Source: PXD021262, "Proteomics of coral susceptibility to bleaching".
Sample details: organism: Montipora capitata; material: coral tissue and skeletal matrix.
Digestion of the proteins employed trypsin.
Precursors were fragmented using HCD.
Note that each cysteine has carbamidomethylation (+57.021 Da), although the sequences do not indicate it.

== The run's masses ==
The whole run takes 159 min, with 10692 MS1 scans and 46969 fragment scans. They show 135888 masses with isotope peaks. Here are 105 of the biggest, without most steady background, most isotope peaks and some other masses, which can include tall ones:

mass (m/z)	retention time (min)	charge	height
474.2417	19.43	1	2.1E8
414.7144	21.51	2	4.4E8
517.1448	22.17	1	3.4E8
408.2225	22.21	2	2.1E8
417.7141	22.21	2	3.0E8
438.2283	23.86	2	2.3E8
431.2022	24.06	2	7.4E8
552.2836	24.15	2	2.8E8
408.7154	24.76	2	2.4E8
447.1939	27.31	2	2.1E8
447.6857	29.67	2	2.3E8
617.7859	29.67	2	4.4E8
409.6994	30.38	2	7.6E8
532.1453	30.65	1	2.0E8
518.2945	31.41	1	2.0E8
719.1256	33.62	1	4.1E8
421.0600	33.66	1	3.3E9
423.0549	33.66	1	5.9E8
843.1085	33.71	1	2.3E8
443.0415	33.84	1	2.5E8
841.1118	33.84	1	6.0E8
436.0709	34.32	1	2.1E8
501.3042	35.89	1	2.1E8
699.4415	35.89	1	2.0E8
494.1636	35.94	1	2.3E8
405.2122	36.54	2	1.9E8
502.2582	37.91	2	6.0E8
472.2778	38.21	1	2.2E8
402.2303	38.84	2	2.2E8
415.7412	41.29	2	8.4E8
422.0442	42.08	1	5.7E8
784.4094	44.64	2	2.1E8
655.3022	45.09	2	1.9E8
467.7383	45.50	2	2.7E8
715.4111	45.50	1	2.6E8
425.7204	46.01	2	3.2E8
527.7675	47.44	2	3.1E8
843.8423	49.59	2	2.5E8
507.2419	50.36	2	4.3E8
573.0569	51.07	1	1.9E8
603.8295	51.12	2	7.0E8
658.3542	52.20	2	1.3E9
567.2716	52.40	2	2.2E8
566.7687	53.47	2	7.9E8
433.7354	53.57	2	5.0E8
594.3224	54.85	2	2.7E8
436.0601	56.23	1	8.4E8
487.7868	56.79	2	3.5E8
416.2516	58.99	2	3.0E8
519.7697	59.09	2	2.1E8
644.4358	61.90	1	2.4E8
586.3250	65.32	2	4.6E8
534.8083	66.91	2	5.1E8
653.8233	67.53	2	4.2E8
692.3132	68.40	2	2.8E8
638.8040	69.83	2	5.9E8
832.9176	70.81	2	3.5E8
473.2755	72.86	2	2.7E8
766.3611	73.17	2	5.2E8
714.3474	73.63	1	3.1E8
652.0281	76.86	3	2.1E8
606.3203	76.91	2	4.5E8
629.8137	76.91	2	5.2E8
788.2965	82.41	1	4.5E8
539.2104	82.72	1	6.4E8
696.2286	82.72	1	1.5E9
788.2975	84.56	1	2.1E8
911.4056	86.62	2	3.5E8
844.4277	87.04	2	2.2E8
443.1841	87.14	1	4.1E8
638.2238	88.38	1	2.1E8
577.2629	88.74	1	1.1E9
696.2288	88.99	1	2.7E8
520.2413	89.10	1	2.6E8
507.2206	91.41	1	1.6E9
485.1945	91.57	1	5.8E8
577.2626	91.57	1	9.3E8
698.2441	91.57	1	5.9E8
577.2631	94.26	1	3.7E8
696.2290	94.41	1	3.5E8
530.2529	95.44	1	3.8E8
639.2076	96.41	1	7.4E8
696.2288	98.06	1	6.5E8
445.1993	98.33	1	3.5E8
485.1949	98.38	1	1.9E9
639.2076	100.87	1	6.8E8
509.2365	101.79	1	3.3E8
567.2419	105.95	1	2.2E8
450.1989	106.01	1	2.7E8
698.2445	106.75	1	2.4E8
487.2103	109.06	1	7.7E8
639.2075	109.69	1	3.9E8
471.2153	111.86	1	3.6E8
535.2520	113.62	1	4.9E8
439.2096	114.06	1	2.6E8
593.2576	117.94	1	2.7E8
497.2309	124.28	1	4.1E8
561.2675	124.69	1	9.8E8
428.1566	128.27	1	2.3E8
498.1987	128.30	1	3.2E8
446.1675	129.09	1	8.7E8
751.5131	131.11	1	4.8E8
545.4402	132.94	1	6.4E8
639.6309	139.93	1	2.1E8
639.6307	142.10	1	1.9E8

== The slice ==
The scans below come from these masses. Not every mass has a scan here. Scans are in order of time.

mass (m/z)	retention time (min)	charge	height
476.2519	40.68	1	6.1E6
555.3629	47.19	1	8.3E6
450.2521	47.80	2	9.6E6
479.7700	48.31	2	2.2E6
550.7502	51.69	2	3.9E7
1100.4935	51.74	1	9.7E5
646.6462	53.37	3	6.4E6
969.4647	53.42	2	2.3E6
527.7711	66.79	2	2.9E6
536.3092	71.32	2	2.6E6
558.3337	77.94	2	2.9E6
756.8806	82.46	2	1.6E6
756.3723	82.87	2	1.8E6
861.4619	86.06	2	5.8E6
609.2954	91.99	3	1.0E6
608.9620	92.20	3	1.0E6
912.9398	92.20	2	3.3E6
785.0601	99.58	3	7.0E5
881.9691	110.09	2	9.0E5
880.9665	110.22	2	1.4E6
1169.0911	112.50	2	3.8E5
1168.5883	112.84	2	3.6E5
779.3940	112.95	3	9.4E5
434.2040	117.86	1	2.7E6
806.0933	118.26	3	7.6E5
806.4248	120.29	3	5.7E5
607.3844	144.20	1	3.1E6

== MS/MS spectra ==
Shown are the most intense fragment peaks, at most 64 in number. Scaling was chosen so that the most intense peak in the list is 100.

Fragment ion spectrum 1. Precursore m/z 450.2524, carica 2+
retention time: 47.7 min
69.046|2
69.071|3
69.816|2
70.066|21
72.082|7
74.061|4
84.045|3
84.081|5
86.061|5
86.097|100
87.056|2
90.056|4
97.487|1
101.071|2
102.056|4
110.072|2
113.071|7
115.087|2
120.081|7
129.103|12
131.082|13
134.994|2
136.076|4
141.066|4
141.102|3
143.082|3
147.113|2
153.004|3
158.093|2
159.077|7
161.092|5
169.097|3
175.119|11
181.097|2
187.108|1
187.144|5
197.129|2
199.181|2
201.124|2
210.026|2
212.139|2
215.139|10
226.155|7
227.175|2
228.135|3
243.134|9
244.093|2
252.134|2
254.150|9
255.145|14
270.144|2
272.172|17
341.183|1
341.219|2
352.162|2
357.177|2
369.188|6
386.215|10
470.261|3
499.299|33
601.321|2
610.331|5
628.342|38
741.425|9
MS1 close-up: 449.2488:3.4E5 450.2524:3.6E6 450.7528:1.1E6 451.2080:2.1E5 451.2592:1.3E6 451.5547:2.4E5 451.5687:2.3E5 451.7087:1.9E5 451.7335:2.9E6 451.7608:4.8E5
ID: GTIEINPR
How sure: 0.85
Other candidates: other, 0.15
Peak labels: 70.066 is imm(P) | 74.061 is imm(T) | 84.045 is imm(E-H2O) | 86.097 is imm(L/I) | 87.056 is imm(N) | 102.056 is imm(E) | 131.082 is a2 | 141.066 is b2-H2O | 158.093 is y1-NH3 | 159.077 is b2 | 175.119 is y1 | 187.144 is int. TI-CO | 197.129 is int. TI-H2O | 215.139 is int. TI | 228.135 is int. IN | 243.134 is int. IE | 254.150 is b3-H2O | 255.145 is y2-NH3 | 272.172 is y2 | 357.177 is int. EIN | 369.188 is y3-NH3 | 386.215 is y3 | 470.261 is int. IEIN | 499.299 is y4 | 741.425 is y6

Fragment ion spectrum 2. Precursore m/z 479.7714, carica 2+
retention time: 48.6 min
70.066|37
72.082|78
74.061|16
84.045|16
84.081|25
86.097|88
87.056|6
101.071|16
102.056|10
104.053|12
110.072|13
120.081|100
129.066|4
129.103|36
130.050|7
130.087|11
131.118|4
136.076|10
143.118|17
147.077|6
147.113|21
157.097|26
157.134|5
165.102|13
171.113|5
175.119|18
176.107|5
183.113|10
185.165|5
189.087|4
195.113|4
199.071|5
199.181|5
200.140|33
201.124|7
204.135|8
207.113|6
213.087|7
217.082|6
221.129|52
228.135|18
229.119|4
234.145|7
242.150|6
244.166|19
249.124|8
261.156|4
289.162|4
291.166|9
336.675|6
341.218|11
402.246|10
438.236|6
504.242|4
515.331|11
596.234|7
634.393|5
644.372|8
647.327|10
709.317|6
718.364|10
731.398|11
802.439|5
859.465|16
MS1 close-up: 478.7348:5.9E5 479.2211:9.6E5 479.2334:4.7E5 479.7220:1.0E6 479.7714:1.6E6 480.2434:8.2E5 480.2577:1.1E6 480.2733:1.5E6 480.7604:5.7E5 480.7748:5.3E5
ID: VGASEIINR
How sure: 0.99
Other candidates: nothing close
Peak labels: 72.082 is imm(V) | 84.045 is imm(E-H2O) | 86.097 is imm(L/I) | 87.056 is imm(N) | 102.056 is imm(E) | 129.103 is a2 | 157.097 is b2 | 175.119 is y1 | 200.140 is a3 | 228.135 is b3 | 289.162 is y2 | 341.218 is int. IIN | 402.246 is y3 | 515.331 is y4 | 644.372 is y5 | 802.439 is y7 | 859.465 is y8

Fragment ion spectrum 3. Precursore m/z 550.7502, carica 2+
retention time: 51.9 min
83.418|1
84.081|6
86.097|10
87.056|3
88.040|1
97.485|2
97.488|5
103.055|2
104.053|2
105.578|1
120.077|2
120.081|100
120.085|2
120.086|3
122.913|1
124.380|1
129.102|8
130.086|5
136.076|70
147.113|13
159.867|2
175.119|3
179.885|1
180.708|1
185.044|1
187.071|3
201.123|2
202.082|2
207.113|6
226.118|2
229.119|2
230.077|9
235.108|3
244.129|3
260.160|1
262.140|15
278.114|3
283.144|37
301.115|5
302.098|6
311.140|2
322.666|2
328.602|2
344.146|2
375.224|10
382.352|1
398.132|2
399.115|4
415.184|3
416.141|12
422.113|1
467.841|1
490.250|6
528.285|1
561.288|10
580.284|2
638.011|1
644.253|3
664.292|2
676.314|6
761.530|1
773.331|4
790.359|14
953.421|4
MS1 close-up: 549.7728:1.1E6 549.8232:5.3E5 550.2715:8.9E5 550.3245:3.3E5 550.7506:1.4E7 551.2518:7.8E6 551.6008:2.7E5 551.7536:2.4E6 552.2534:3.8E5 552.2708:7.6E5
ID: FYNDADLDK
How sure: 0.99
Other candidates: nothing close
Peak labels: 84.081 is imm(K-NH3) | 86.097 is imm(L/I) | 87.056 is imm(N) | 88.040 is imm(D) | 120.081 is imm(F) | 129.102 is y1-H2O | 130.086 is y1-NH3 | 136.076 is imm(Y) | 147.113 is y1 | 187.071 is int. DA | 201.123 is int. DL-CO | 202.082 is int. ND-CO | 229.119 is int. DL | 230.077 is int. ND | 244.129 is y2-H2O | 262.140 is y2 | 278.114 is int. YN | 283.144 is a2 | 301.115 is int. NDA | 302.098 is int. DAD | 311.140 is b2 | 344.146 is int. DLD | 375.224 is y3 | 415.184 is int. DADL | 416.141 is int. NDAD | 490.250 is y4 | 561.288 is y5 | 676.314 is y6 | 773.331 is y7-NH3 | 790.359 is y7 | 953.421 is y8

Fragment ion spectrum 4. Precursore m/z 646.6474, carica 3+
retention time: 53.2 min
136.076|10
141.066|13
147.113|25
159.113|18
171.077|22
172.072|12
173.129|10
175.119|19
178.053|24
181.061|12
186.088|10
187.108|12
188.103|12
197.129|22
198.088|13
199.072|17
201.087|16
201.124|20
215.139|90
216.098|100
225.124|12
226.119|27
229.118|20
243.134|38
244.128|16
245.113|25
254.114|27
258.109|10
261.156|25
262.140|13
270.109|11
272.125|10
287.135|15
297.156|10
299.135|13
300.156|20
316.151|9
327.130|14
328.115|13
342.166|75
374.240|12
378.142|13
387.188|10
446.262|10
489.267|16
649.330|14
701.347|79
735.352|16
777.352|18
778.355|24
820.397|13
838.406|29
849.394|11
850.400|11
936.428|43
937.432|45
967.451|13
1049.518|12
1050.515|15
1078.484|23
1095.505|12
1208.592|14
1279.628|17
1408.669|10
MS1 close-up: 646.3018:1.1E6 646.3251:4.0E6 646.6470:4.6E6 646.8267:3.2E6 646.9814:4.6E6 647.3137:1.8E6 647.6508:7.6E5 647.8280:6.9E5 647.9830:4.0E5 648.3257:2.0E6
ID: no confident match

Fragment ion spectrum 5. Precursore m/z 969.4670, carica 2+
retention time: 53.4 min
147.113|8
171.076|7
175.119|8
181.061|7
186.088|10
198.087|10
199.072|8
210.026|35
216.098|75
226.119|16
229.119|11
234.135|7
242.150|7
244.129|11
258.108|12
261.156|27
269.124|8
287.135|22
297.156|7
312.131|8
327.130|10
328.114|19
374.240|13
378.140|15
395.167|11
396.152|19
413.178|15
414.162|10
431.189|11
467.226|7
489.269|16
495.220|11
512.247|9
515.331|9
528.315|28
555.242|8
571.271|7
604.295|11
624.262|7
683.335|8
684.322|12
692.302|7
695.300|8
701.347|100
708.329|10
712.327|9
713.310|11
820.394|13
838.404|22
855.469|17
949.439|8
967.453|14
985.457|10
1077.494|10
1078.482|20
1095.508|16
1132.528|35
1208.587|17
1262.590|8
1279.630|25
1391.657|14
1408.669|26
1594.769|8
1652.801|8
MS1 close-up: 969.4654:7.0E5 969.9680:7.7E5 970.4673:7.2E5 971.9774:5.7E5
ID: unknown

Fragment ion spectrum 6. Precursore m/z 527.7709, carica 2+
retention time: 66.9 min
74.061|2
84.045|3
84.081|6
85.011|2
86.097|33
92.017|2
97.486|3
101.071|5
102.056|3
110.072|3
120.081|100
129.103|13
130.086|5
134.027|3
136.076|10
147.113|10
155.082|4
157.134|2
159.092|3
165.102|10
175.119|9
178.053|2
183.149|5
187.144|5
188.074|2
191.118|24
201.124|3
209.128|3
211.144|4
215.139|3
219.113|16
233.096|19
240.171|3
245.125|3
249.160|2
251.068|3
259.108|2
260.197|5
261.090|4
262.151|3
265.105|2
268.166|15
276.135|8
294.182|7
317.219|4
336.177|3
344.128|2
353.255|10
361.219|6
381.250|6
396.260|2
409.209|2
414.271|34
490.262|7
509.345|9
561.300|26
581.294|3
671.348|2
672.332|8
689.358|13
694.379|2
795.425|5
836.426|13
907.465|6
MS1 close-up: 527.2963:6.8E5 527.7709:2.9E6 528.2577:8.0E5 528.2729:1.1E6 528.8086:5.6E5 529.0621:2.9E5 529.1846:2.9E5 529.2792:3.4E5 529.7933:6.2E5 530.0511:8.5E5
ID: FAFQAEVSR
How sure: 0.99
Other candidates: nothing close
Peak labels: 84.045 is imm(E-H2O) | 101.071 is imm(Q) | 102.056 is imm(E) | 120.081 is imm(F) | 175.119 is y1 | 191.118 is a2 | 219.113 is b2 | 245.125 is y2-NH3 | 262.151 is y2 | 276.135 is int. FQ | 336.177 is y6-H2O++ | 361.219 is y3 | 490.262 is y4 | 561.300 is y5 | 671.348 is y6-H2O | 672.332 is y6-NH3 | 689.358 is y6 | 836.426 is y7 | 907.465 is y8

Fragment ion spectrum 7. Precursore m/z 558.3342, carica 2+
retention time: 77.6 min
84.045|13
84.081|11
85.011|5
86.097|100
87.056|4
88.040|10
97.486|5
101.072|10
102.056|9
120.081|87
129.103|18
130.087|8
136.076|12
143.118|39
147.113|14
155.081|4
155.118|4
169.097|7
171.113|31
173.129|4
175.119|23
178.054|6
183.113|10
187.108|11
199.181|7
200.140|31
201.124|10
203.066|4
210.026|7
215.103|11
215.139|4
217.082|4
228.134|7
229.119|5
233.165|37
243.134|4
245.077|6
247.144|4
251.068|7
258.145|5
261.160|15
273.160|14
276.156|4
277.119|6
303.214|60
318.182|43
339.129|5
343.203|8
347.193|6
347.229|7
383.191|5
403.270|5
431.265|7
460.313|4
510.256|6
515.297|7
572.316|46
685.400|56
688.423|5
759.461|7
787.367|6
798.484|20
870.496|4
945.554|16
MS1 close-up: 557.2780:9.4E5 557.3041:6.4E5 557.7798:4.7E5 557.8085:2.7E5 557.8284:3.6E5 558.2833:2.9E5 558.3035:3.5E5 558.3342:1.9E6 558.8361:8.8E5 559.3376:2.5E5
ID: AVFIIGPDKR
How sure: 0.99
Other candidates: nothing close
Peak labels: 84.081 is imm(K-NH3) | 86.097 is imm(L/I) | 88.040 is imm(D) | 120.081 is imm(F) | 143.118 is a2 | 155.081 is int. GP | 171.113 is b2 | 175.119 is y1 | 233.165 is int. FI-CO | 247.144 is int. VF | 261.160 is int. FI | 303.214 is y2 | 318.182 is b3 | 343.203 is y6++ | 383.191 is int. IGPD | 403.270 is a4 | 431.265 is b4 | 515.297 is y4 | 572.316 is y5 | 685.400 is y6 | 798.484 is y7 | 945.554 is y8

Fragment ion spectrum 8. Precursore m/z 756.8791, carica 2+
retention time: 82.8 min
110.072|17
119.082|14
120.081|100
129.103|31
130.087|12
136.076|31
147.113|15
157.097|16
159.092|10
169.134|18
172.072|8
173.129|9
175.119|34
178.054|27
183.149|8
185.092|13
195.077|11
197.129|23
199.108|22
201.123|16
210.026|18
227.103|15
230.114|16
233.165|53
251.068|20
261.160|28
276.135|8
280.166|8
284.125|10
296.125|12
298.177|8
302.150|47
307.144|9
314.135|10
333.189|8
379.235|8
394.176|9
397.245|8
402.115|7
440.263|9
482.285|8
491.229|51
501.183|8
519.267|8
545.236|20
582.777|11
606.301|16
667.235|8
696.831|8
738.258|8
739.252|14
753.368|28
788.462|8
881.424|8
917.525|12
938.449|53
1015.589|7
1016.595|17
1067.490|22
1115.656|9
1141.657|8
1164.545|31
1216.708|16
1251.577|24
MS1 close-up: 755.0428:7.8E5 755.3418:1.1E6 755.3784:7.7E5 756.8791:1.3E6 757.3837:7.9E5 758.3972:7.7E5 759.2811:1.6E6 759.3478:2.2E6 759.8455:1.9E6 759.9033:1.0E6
ID: FLSPEGQFSWGTR with an M+1 precursor
How sure: 0.90
Other candidates: nothing close
Peak labels: 120.081 is imm(F) | 159.092 is imm(W) | 175.119 is y1 | 233.165 is a2 | 261.160 is b2 | 280.166 is int. LSP-H2O | 284.125 is int. PEG | 296.125 is int. SPE-H2O | 298.177 is int. LSP | 314.135 is int. SPE | 333.189 is y3 | 519.267 is y4 | 582.777 is y10++ | 606.301 is y5 | 753.368 is y6 | 881.424 is y7 | 938.449 is y8 | 1067.490 is y9 | 1164.545 is y10 | 1251.577 is y11

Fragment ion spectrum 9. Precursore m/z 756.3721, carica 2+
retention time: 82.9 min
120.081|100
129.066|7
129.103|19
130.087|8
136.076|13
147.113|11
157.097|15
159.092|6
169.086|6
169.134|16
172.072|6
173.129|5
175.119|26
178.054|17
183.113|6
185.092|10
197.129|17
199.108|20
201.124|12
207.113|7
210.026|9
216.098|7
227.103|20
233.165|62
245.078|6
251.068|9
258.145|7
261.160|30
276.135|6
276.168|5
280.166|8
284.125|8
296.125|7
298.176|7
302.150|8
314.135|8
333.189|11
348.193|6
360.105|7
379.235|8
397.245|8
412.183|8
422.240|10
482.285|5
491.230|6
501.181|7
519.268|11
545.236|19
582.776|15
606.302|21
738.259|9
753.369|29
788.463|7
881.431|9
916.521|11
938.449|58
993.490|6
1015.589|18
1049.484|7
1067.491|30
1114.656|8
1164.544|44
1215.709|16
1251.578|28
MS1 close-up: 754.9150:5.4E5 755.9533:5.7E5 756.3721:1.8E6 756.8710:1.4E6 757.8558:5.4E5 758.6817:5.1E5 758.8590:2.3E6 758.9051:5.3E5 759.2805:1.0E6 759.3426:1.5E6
ID: FLSPEGQFSWGTR
How sure: 0.99
Other candidates: nothing close
Peak labels: 120.081 is imm(F) | 157.097 is int. SP-CO | 159.092 is imm(W) | 173.129 is int. LS-CO | 175.119 is y1 | 183.113 is int. LS-H2O | 185.092 is int. SP | 199.108 is int. PE-CO | 201.124 is int. LS | 227.103 is int. PE | 233.165 is a2 | 261.160 is b2 | 276.135 is int. QF | 276.168 is y2 | 280.166 is int. LSP-H2O | 284.125 is int. PEG | 296.125 is int. SPE-H2O | 298.176 is int. LSP | 314.135 is int. SPE | 333.189 is y3 | 348.193 is b3 | 412.183 is int. PEGQ | 519.268 is y4 | 582.776 is y10++ | 606.302 is y5 | 753.369 is y6 | 881.431 is y7 | 938.449 is y8 | 1049.484 is y9-H2O | 1067.491 is y9 | 1164.544 is y10 | 1251.578 is y11

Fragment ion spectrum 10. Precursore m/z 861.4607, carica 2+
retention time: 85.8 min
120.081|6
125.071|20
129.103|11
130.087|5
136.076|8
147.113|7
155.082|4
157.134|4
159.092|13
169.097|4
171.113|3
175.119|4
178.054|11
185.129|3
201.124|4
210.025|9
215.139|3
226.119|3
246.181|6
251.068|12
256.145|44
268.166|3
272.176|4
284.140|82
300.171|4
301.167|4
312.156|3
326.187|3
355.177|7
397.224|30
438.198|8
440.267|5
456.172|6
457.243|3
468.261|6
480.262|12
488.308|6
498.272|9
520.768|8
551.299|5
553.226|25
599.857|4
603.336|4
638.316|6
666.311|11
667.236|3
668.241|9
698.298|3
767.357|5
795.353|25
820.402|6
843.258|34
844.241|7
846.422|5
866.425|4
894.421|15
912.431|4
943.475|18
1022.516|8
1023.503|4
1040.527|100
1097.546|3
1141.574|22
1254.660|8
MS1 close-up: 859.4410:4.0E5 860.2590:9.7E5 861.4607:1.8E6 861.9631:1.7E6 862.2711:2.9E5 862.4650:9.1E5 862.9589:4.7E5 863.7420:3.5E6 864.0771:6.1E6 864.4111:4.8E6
ID: unidentified

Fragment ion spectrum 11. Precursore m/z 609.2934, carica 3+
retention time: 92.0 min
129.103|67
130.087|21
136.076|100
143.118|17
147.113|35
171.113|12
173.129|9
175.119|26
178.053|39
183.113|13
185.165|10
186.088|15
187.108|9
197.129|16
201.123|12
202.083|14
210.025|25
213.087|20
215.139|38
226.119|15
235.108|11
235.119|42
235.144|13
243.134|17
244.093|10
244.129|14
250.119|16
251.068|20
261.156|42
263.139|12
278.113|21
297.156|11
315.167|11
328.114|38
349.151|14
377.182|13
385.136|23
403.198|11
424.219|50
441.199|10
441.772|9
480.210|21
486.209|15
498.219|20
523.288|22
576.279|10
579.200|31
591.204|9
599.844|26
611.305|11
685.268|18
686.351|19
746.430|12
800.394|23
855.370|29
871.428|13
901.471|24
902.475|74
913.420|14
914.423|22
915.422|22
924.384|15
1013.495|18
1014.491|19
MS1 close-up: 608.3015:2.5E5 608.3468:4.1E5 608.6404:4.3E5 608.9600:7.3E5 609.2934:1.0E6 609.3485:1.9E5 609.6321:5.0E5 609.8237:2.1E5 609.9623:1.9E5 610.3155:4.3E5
ID: LGPDDIEDVANYVYNK with an M+1 precursor
How sure: 0.99
Other candidates: nothing close
Peak labels: 129.103 is y1-H2O | 130.087 is y1-NH3 | 136.076 is imm(Y) | 143.118 is a2 | 147.113 is y1 | 171.113 is b2 | 244.129 is y2-NH3 | 261.156 is y2 | 328.114 is int. PDD | 349.151 is int. ANY | 377.182 is int. NYV | 385.136 is int. GPDD | 424.219 is y3 | 441.199 is int. PDDI | 480.210 is b5-H2O | 498.219 is b5 | 523.288 is y4 | 611.305 is b6 | 685.268 is int. PDDIED | 686.351 is y5 | 800.394 is y6 | 855.370 is b8 | 871.428 is y7

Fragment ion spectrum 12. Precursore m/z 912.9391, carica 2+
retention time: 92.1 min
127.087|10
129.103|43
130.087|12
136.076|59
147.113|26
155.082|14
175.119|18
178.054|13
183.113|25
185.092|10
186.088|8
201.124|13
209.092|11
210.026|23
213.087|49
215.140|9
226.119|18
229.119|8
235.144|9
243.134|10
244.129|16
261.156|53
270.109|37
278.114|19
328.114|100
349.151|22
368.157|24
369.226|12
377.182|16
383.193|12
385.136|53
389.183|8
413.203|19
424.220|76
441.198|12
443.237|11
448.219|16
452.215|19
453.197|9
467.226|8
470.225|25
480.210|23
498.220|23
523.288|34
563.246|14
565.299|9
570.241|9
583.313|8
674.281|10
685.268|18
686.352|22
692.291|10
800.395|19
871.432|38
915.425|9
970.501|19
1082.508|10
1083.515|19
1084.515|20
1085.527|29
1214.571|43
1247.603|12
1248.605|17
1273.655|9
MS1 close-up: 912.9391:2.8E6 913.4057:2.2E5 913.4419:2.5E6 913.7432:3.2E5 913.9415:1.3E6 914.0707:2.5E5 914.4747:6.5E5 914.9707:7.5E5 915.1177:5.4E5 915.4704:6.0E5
ID: LGPDDIEDVANYVYNK
How sure: 0.99
Other candidates: nothing close
Peak labels: 129.103 is y1-H2O | 130.087 is y1-NH3 | 136.076 is imm(Y) | 147.113 is y1 | 244.129 is y2-NH3 | 261.156 is y2 | 270.109 is int. GPD | 328.114 is int. PDD | 349.151 is int. ANY | 377.182 is int. NYV | 383.193 is b4 | 385.136 is int. GPDD | 424.220 is y3 | 441.198 is int. PDDI | 448.219 is int. VANY | 470.225 is a5 | 480.210 is b5-H2O | 498.220 is b5 | 523.288 is y4 | 570.241 is int. PDDIE | 685.268 is int. PDDIED | 686.352 is y5 | 800.395 is y6 | 871.432 is y7 | 970.501 is y8 | 1085.527 is y9 | 1214.571 is y10

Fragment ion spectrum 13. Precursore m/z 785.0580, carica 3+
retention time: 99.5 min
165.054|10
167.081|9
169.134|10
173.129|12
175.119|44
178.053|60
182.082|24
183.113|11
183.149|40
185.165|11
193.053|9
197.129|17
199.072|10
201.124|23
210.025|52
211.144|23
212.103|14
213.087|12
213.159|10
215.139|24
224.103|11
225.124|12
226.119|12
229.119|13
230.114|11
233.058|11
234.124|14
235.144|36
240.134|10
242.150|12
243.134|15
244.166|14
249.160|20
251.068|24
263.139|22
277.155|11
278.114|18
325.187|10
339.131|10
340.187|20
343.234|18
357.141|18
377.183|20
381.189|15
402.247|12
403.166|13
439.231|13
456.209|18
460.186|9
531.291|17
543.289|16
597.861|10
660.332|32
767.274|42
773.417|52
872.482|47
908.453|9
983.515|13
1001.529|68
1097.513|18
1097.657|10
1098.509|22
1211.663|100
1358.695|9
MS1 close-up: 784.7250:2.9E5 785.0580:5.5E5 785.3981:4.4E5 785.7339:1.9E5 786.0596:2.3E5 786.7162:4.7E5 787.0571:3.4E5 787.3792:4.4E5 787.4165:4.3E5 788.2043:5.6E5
ID: VYNFSAGPSAM[Oxidation]PLEVLEEVQR with an M+1 precursor
How sure: 0.95
Other candidates: nothing close
Peak labels: 175.119 is y1 | 226.119 is int. AGP | 235.144 is a2 | 263.139 is b2 | 340.187 is int. PLE | 377.183 is b3 | 402.247 is y3 | 403.166 is int. PSAM[Oxidation] | 531.291 is y4 | 660.332 is y5 | 773.417 is y6 | 872.482 is y7 | 983.515 is y8-H2O | 1001.529 is y8 | 1211.663 is y10 | 1358.695 is y11

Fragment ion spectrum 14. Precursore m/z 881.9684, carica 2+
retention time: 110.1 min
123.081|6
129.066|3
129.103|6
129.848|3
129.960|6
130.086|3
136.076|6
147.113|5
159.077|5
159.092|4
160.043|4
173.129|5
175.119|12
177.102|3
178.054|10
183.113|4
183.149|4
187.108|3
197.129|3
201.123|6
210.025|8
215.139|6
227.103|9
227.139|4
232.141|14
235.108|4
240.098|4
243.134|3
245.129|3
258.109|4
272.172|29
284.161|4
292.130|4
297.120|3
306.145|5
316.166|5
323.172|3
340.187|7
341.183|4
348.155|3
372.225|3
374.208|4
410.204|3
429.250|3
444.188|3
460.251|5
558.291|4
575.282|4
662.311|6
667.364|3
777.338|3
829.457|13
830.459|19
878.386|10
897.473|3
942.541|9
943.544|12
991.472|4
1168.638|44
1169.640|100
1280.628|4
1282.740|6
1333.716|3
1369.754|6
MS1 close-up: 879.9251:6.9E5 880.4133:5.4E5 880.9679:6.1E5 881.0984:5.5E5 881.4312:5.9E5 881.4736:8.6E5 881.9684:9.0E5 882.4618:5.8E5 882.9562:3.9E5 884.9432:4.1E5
ID: TGFSSLPELPFALEPR with an M+2 precursor
How sure: 0.85
Other candidates: other, 0.15
Peak labels: 159.077 is b2 | 175.119 is y1 | 272.172 is y2 | 292.130 is int. GFS | 306.145 is b3 | 316.166 is int. PFA | 340.187 is int. LPE | 429.250 is int. LPFA | 558.291 is int. PFALE | 575.282 is b6-H2O | 829.457 is y7 | 830.459 is y7 iso1 | 942.541 is y8 | 943.544 is y8 iso1 | 1168.638 is y10 | 1169.640 is y10 iso1

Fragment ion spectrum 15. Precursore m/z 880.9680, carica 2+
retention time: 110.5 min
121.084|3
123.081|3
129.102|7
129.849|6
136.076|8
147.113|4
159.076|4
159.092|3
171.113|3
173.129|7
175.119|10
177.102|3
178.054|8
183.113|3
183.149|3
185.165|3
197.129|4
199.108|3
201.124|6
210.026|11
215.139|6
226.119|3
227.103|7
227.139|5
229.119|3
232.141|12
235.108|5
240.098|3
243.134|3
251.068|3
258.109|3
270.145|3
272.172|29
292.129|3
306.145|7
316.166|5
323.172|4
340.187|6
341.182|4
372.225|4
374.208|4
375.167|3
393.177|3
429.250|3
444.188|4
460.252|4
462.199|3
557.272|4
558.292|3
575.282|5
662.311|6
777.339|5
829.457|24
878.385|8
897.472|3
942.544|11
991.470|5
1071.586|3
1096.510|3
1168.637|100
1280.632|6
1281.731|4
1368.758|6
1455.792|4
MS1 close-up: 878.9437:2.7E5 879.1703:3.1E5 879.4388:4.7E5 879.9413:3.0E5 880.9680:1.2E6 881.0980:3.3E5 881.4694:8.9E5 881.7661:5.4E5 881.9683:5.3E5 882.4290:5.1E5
ID: TGFSSLPELPFALEPR
How sure: 0.99
Other candidates: nothing close
Peak labels: 159.076 is b2 | 173.129 is int. SL-CO | 175.119 is y1 | 183.113 is int. SL-H2O | 199.108 is int. PE-CO | 201.124 is int. SL | 215.139 is int. EL-CO | 227.103 is int. PE | 235.108 is int. FS | 243.134 is int. EL | 272.172 is y2 | 292.129 is int. GFS | 306.145 is b3 | 316.166 is int. PFA | 340.187 is int. LPE | 375.167 is b4-H2O | 393.177 is b4 | 429.250 is int. LPFA | 462.199 is b5-H2O | 558.292 is int. PFALE | 575.282 is b6-H2O | 829.457 is y7 | 942.544 is y8 | 1071.586 is y9 | 1168.637 is y10 | 1281.731 is y11 | 1368.758 is y12 | 1455.792 is y13

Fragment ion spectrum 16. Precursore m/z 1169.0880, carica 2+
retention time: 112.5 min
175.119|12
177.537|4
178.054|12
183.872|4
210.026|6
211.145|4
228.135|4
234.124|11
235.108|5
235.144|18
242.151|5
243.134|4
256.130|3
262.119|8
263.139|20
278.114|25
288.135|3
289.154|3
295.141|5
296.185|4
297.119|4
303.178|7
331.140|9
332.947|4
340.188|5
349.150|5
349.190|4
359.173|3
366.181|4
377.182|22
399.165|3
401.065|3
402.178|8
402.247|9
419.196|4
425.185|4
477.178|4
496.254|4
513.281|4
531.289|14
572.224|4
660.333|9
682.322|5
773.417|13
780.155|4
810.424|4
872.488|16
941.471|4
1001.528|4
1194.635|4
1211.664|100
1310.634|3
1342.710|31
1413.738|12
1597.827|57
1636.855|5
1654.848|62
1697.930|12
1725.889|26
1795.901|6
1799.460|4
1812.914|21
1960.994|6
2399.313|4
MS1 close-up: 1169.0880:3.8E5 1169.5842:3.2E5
ID: VYNFSAGPSAMPLEVLEEVQR with an M+1 precursor
How sure: 0.99
Other candidates: nothing close
Peak labels: 175.119 is y1 | 211.145 is int. PL | 228.135 is int. VQ | 234.124 is int. NF-CO | 235.108 is int. FS | 235.144 is a2 | 243.134 is int. LE | 256.130 is int. PSA | 262.119 is int. NF | 263.139 is b2 | 278.114 is int. YN | 303.178 is y2 | 331.140 is int. NFS-H2O | 340.188 is int. PLE | 349.150 is int. NFS | 349.190 is a3 | 359.173 is b3-H2O | 377.182 is b3 | 402.247 is y3 | 425.185 is int. YNF | 513.281 is y4-H2O | 531.289 is y4 | 660.333 is y5 | 682.322 is b6 | 773.417 is y6 | 872.488 is y7 | 1001.528 is y8 | 1194.635 is y10-NH3 | 1211.664 is y10 | 1342.710 is y11 | 1413.738 is y12 | 1597.827 is y14 | 1654.848 is y15 | 1725.889 is y16 | 1795.901 is y17-NH3 | 1812.914 is y17

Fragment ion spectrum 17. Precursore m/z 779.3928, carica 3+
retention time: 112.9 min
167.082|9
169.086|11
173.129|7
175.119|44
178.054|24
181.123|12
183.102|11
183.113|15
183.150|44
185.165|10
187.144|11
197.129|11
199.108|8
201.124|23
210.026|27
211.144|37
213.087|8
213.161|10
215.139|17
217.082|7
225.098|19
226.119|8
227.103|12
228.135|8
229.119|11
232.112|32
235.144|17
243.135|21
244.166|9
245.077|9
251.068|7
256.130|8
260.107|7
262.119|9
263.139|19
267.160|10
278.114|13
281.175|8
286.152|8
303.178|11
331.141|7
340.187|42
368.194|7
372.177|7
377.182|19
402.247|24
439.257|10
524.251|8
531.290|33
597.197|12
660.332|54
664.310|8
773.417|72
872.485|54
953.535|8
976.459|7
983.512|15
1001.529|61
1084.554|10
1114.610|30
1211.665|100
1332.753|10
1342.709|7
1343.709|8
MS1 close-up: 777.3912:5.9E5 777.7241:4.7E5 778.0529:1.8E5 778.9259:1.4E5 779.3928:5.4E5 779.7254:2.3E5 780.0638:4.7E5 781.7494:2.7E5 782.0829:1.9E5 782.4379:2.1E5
ID: VYNFSAGPSAMPLEVLEEVQR
How sure: 0.99
Other candidates: nothing close
Peak labels: 175.119 is y1 | 183.150 is int. PL-CO | 185.165 is int. VL-CO | 201.124 is int. EV-CO | 211.144 is int. PL | 213.161 is int. VL | 215.139 is int. LE-CO | 226.119 is int. AGP | 228.135 is int. VQ | 229.119 is int. EV | 235.144 is a2 | 243.135 is int. LE | 256.130 is int. PSA | 262.119 is int. NF | 263.139 is b2 | 278.114 is int. YN | 286.152 is y2-NH3 | 303.178 is y2 | 340.187 is int. PLE | 372.177 is int. LEE | 377.182 is b3 | 402.247 is y3 | 439.257 is int. PLEV | 524.251 is b4 | 531.290 is y4 | 660.332 is y5 | 664.310 is b6-H2O | 773.417 is y6 | 872.485 is y7 | 976.459 is b10-H2O | 983.512 is y8-H2O | 1001.529 is y8 | 1114.610 is y9 | 1211.665 is y10 | 1342.709 is y11 | 1343.709 is y11 iso1

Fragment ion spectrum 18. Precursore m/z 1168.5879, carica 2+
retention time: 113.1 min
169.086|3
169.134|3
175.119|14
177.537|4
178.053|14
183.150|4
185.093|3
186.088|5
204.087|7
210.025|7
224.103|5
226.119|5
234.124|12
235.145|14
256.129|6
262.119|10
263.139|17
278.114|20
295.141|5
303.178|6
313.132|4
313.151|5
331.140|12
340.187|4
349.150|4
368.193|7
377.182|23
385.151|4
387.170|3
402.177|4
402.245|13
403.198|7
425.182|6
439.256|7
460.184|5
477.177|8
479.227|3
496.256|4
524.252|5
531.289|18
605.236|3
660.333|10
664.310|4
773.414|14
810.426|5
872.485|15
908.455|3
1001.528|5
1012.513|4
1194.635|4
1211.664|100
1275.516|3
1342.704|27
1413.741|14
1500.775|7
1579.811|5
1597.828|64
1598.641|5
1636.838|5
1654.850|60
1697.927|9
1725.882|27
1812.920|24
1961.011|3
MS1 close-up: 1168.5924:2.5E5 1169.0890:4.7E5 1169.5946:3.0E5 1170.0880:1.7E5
The same neutral mass as scan 17, in a different charge state and at about the same time. The peaks in common include that scan's y3, y4, y5, y6, y7, y8, y10 and y11.
ID: VYNFSAGPSAMPLEVLEEVQR
How sure: 0.99
Other candidates: nothing close
Peak labels: 175.119 is y1 | 185.093 is int. PS | 226.119 is int. AGP | 234.124 is int. NF-CO | 235.145 is a2 | 256.129 is int. PSA | 262.119 is int. NF | 263.139 is b2 | 278.114 is int. YN | 303.178 is y2 | 313.151 is int. SAGP | 331.140 is int. NFS-H2O | 340.187 is int. PLE | 349.150 is int. NFS | 377.182 is b3 | 387.170 is int. PSAM | 402.245 is y3 | 425.182 is int. YNF | 439.256 is int. PLEV | 496.256 is a4 | 524.252 is b4 | 531.289 is y4 | 660.333 is y5 | 664.310 is b6-H2O | 773.414 is y6 | 872.485 is y7 | 1001.528 is y8 | 1194.635 is y10-NH3 | 1211.664 is y10 | 1342.704 is y11 | 1413.741 is y12 | 1500.775 is y13 | 1579.811 is y14-H2O | 1597.828 is y14 | 1636.838 is y15-H2O | 1654.850 is y15 | 1725.882 is y16 | 1812.920 is y17

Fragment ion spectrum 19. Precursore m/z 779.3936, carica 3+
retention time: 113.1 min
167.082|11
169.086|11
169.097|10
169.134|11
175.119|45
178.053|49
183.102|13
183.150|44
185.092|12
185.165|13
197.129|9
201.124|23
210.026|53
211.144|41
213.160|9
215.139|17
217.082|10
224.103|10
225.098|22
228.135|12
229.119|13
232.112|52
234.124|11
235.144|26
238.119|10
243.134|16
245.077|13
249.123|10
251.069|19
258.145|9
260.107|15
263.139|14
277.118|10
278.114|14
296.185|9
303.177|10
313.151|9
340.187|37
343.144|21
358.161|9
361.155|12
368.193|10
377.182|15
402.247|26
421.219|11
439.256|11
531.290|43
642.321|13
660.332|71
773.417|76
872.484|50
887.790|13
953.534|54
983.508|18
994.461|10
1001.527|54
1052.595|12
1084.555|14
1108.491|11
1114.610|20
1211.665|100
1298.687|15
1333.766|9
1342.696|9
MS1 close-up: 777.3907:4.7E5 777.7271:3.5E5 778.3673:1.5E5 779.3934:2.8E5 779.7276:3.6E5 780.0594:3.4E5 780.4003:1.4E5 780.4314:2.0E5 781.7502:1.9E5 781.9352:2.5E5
The same neutral mass as scan 18, in a different charge state and at about the same time. The peaks in common include that scan's y3, y4, y5, y6, y7, y8, y10 and y11.
ID: VYNFSAGPSAMPLEVLEEVQR
How sure: 0.99
Other candidates: nothing close
Peak labels: 167.082 is int. PS-H2O | 175.119 is y1 | 183.150 is int. PL-CO | 185.092 is int. PS | 185.165 is int. VL-CO | 201.124 is int. EV-CO | 211.144 is int. PL | 213.160 is int. VL | 215.139 is int. LE-CO | 228.135 is int. VQ | 229.119 is int. EV | 235.144 is a2 | 243.134 is int. LE | 263.139 is b2 | 278.114 is int. YN | 303.177 is y2 | 313.151 is int. SAGP | 340.187 is int. PLE | 358.161 is int. EEV | 377.182 is b3 | 402.247 is y3 | 439.256 is int. PLEV | 531.290 is y4 | 642.321 is y5-H2O | 660.332 is y5 | 773.417 is y6 | 872.484 is y7 | 983.508 is y8-H2O | 994.461 is b10 | 1001.527 is y8 | 1114.610 is y9 | 1211.665 is y10 | 1342.696 is y11

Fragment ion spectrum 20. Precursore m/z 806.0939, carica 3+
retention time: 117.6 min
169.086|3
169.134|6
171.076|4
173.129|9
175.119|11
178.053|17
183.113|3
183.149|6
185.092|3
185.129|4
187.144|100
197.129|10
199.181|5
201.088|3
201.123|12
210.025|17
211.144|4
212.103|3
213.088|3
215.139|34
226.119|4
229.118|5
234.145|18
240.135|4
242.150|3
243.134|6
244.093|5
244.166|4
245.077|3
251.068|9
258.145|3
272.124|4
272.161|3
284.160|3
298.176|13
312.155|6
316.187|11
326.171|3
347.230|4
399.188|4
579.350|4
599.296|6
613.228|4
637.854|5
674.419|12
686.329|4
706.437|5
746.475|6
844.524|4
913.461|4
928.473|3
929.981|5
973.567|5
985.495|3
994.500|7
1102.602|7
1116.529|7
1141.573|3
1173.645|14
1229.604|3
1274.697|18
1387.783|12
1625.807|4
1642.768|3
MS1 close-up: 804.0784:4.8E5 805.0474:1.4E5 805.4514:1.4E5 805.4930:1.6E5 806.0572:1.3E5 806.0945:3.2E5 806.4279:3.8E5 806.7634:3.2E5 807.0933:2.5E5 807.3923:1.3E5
ID: TITIEGDGNQLTAEELRDIISK
How sure: 0.99
Other candidates: nothing close
Peak labels: 173.129 is int. IS-CO | 183.113 is int. IS-H2O | 187.144 is a2 | 197.129 is b2-H2O | 201.088 is int. AE | 201.123 is int. IS | 215.139 is b2 | 229.118 is int. DI | 234.145 is y2 | 242.150 is int. QL | 243.134 is int. IE | 298.176 is b3-H2O | 316.187 is b3 | 347.230 is y3 | 637.854 is y11++ | 844.524 is y7 | 929.981 is y17++ | 973.567 is y8 | 985.495 is y18-H2O++ | 994.500 is y18++ | 1102.602 is y9 | 1173.645 is y10 | 1274.697 is y11 | 1387.783 is y12

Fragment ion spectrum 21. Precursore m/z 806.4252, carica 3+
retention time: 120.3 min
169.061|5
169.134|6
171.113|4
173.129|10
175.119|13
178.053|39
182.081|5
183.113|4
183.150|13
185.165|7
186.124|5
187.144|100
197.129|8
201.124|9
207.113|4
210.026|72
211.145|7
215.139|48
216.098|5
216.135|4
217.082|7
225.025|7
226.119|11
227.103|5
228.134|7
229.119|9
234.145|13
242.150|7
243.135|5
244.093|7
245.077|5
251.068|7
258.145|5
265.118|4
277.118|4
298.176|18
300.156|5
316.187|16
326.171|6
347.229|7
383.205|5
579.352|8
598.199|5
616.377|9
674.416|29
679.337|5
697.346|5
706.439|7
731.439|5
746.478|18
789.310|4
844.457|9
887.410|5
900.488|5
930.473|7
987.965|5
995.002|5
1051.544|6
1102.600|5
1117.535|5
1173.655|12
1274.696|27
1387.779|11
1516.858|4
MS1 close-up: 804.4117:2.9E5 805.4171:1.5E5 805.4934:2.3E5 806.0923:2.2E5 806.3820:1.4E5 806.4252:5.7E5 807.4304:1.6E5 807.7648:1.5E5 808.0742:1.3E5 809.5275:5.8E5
Compared with scan 20, the neutral mass is about 0.99 Da heavier. The peaks in common include that scan's b2, b3, y2, y3, y10, y11 and y12. Moved by the same mass, divided by the ion's charge: that scan's y17++ to 930.473, y18++ to 995.002.
ID: TITIEGDGN[Deamidated]QLTAEELRDIISK
How sure: 0.60
Other candidates: TITIEGDGNQ[Deamidated]LTAEELRDIISK, 0.25; other, 0.15
Peak labels for the leading candidate: 173.129 is int. IS-CO | 183.113 is int. IS-H2O | 187.144 is a2 | 197.129 is b2-H2O | 201.124 is int. IS | 215.139 is b2 | 216.098 is int. N[Deamidated]Q-CO | 216.135 is y2-H2O | 229.119 is int. DI | 234.145 is y2 | 242.150 is int. QL | 243.135 is int. IE | 244.093 is int. N[Deamidated]Q | 298.176 is b3-H2O | 300.156 is int. IEG | 316.187 is b3 | 347.229 is y3 | 731.439 is y6 | 930.473 is y17++ | 995.002 is y18++ | 1051.544 is y19++ | 1173.655 is y10 | 1274.696 is y11 | 1387.779 is y12

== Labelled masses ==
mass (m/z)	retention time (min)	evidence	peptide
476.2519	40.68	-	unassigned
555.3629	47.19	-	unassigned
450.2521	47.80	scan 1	GTIEINPR
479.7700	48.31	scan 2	VGASEIINR
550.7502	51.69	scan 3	FYNDADLDK
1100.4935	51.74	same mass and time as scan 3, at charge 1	FYNDADLDK
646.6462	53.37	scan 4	unassigned
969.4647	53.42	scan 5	unassigned
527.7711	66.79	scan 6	FAFQAEVSR
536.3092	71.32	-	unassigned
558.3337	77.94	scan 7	AVFIIGPDKR
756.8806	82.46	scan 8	FLSPEGQFSWGTR with an M+1 precursor
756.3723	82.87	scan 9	FLSPEGQFSWGTR
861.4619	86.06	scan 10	unassigned
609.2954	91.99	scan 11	LGPDDIEDVANYVYNK with an M+1 precursor
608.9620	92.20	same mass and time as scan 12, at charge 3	LGPDDIEDVANYVYNK
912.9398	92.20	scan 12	LGPDDIEDVANYVYNK
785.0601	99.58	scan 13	VYNFSAGPSAM[Oxidation]PLEVLEEVQR with an M+1 precursor
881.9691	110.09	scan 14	TGFSSLPELPFALEPR with an M+2 precursor
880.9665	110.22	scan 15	TGFSSLPELPFALEPR
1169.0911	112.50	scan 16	VYNFSAGPSAMPLEVLEEVQR with an M+1 precursor
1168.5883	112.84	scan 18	VYNFSAGPSAMPLEVLEEVQR
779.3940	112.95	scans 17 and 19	VYNFSAGPSAMPLEVLEEVQR
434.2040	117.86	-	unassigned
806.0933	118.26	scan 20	TITIEGDGNQLTAEELRDIISK
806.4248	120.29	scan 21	TITIEGDGN[Deamidated]QLTAEELRDIISK (site uncertain)
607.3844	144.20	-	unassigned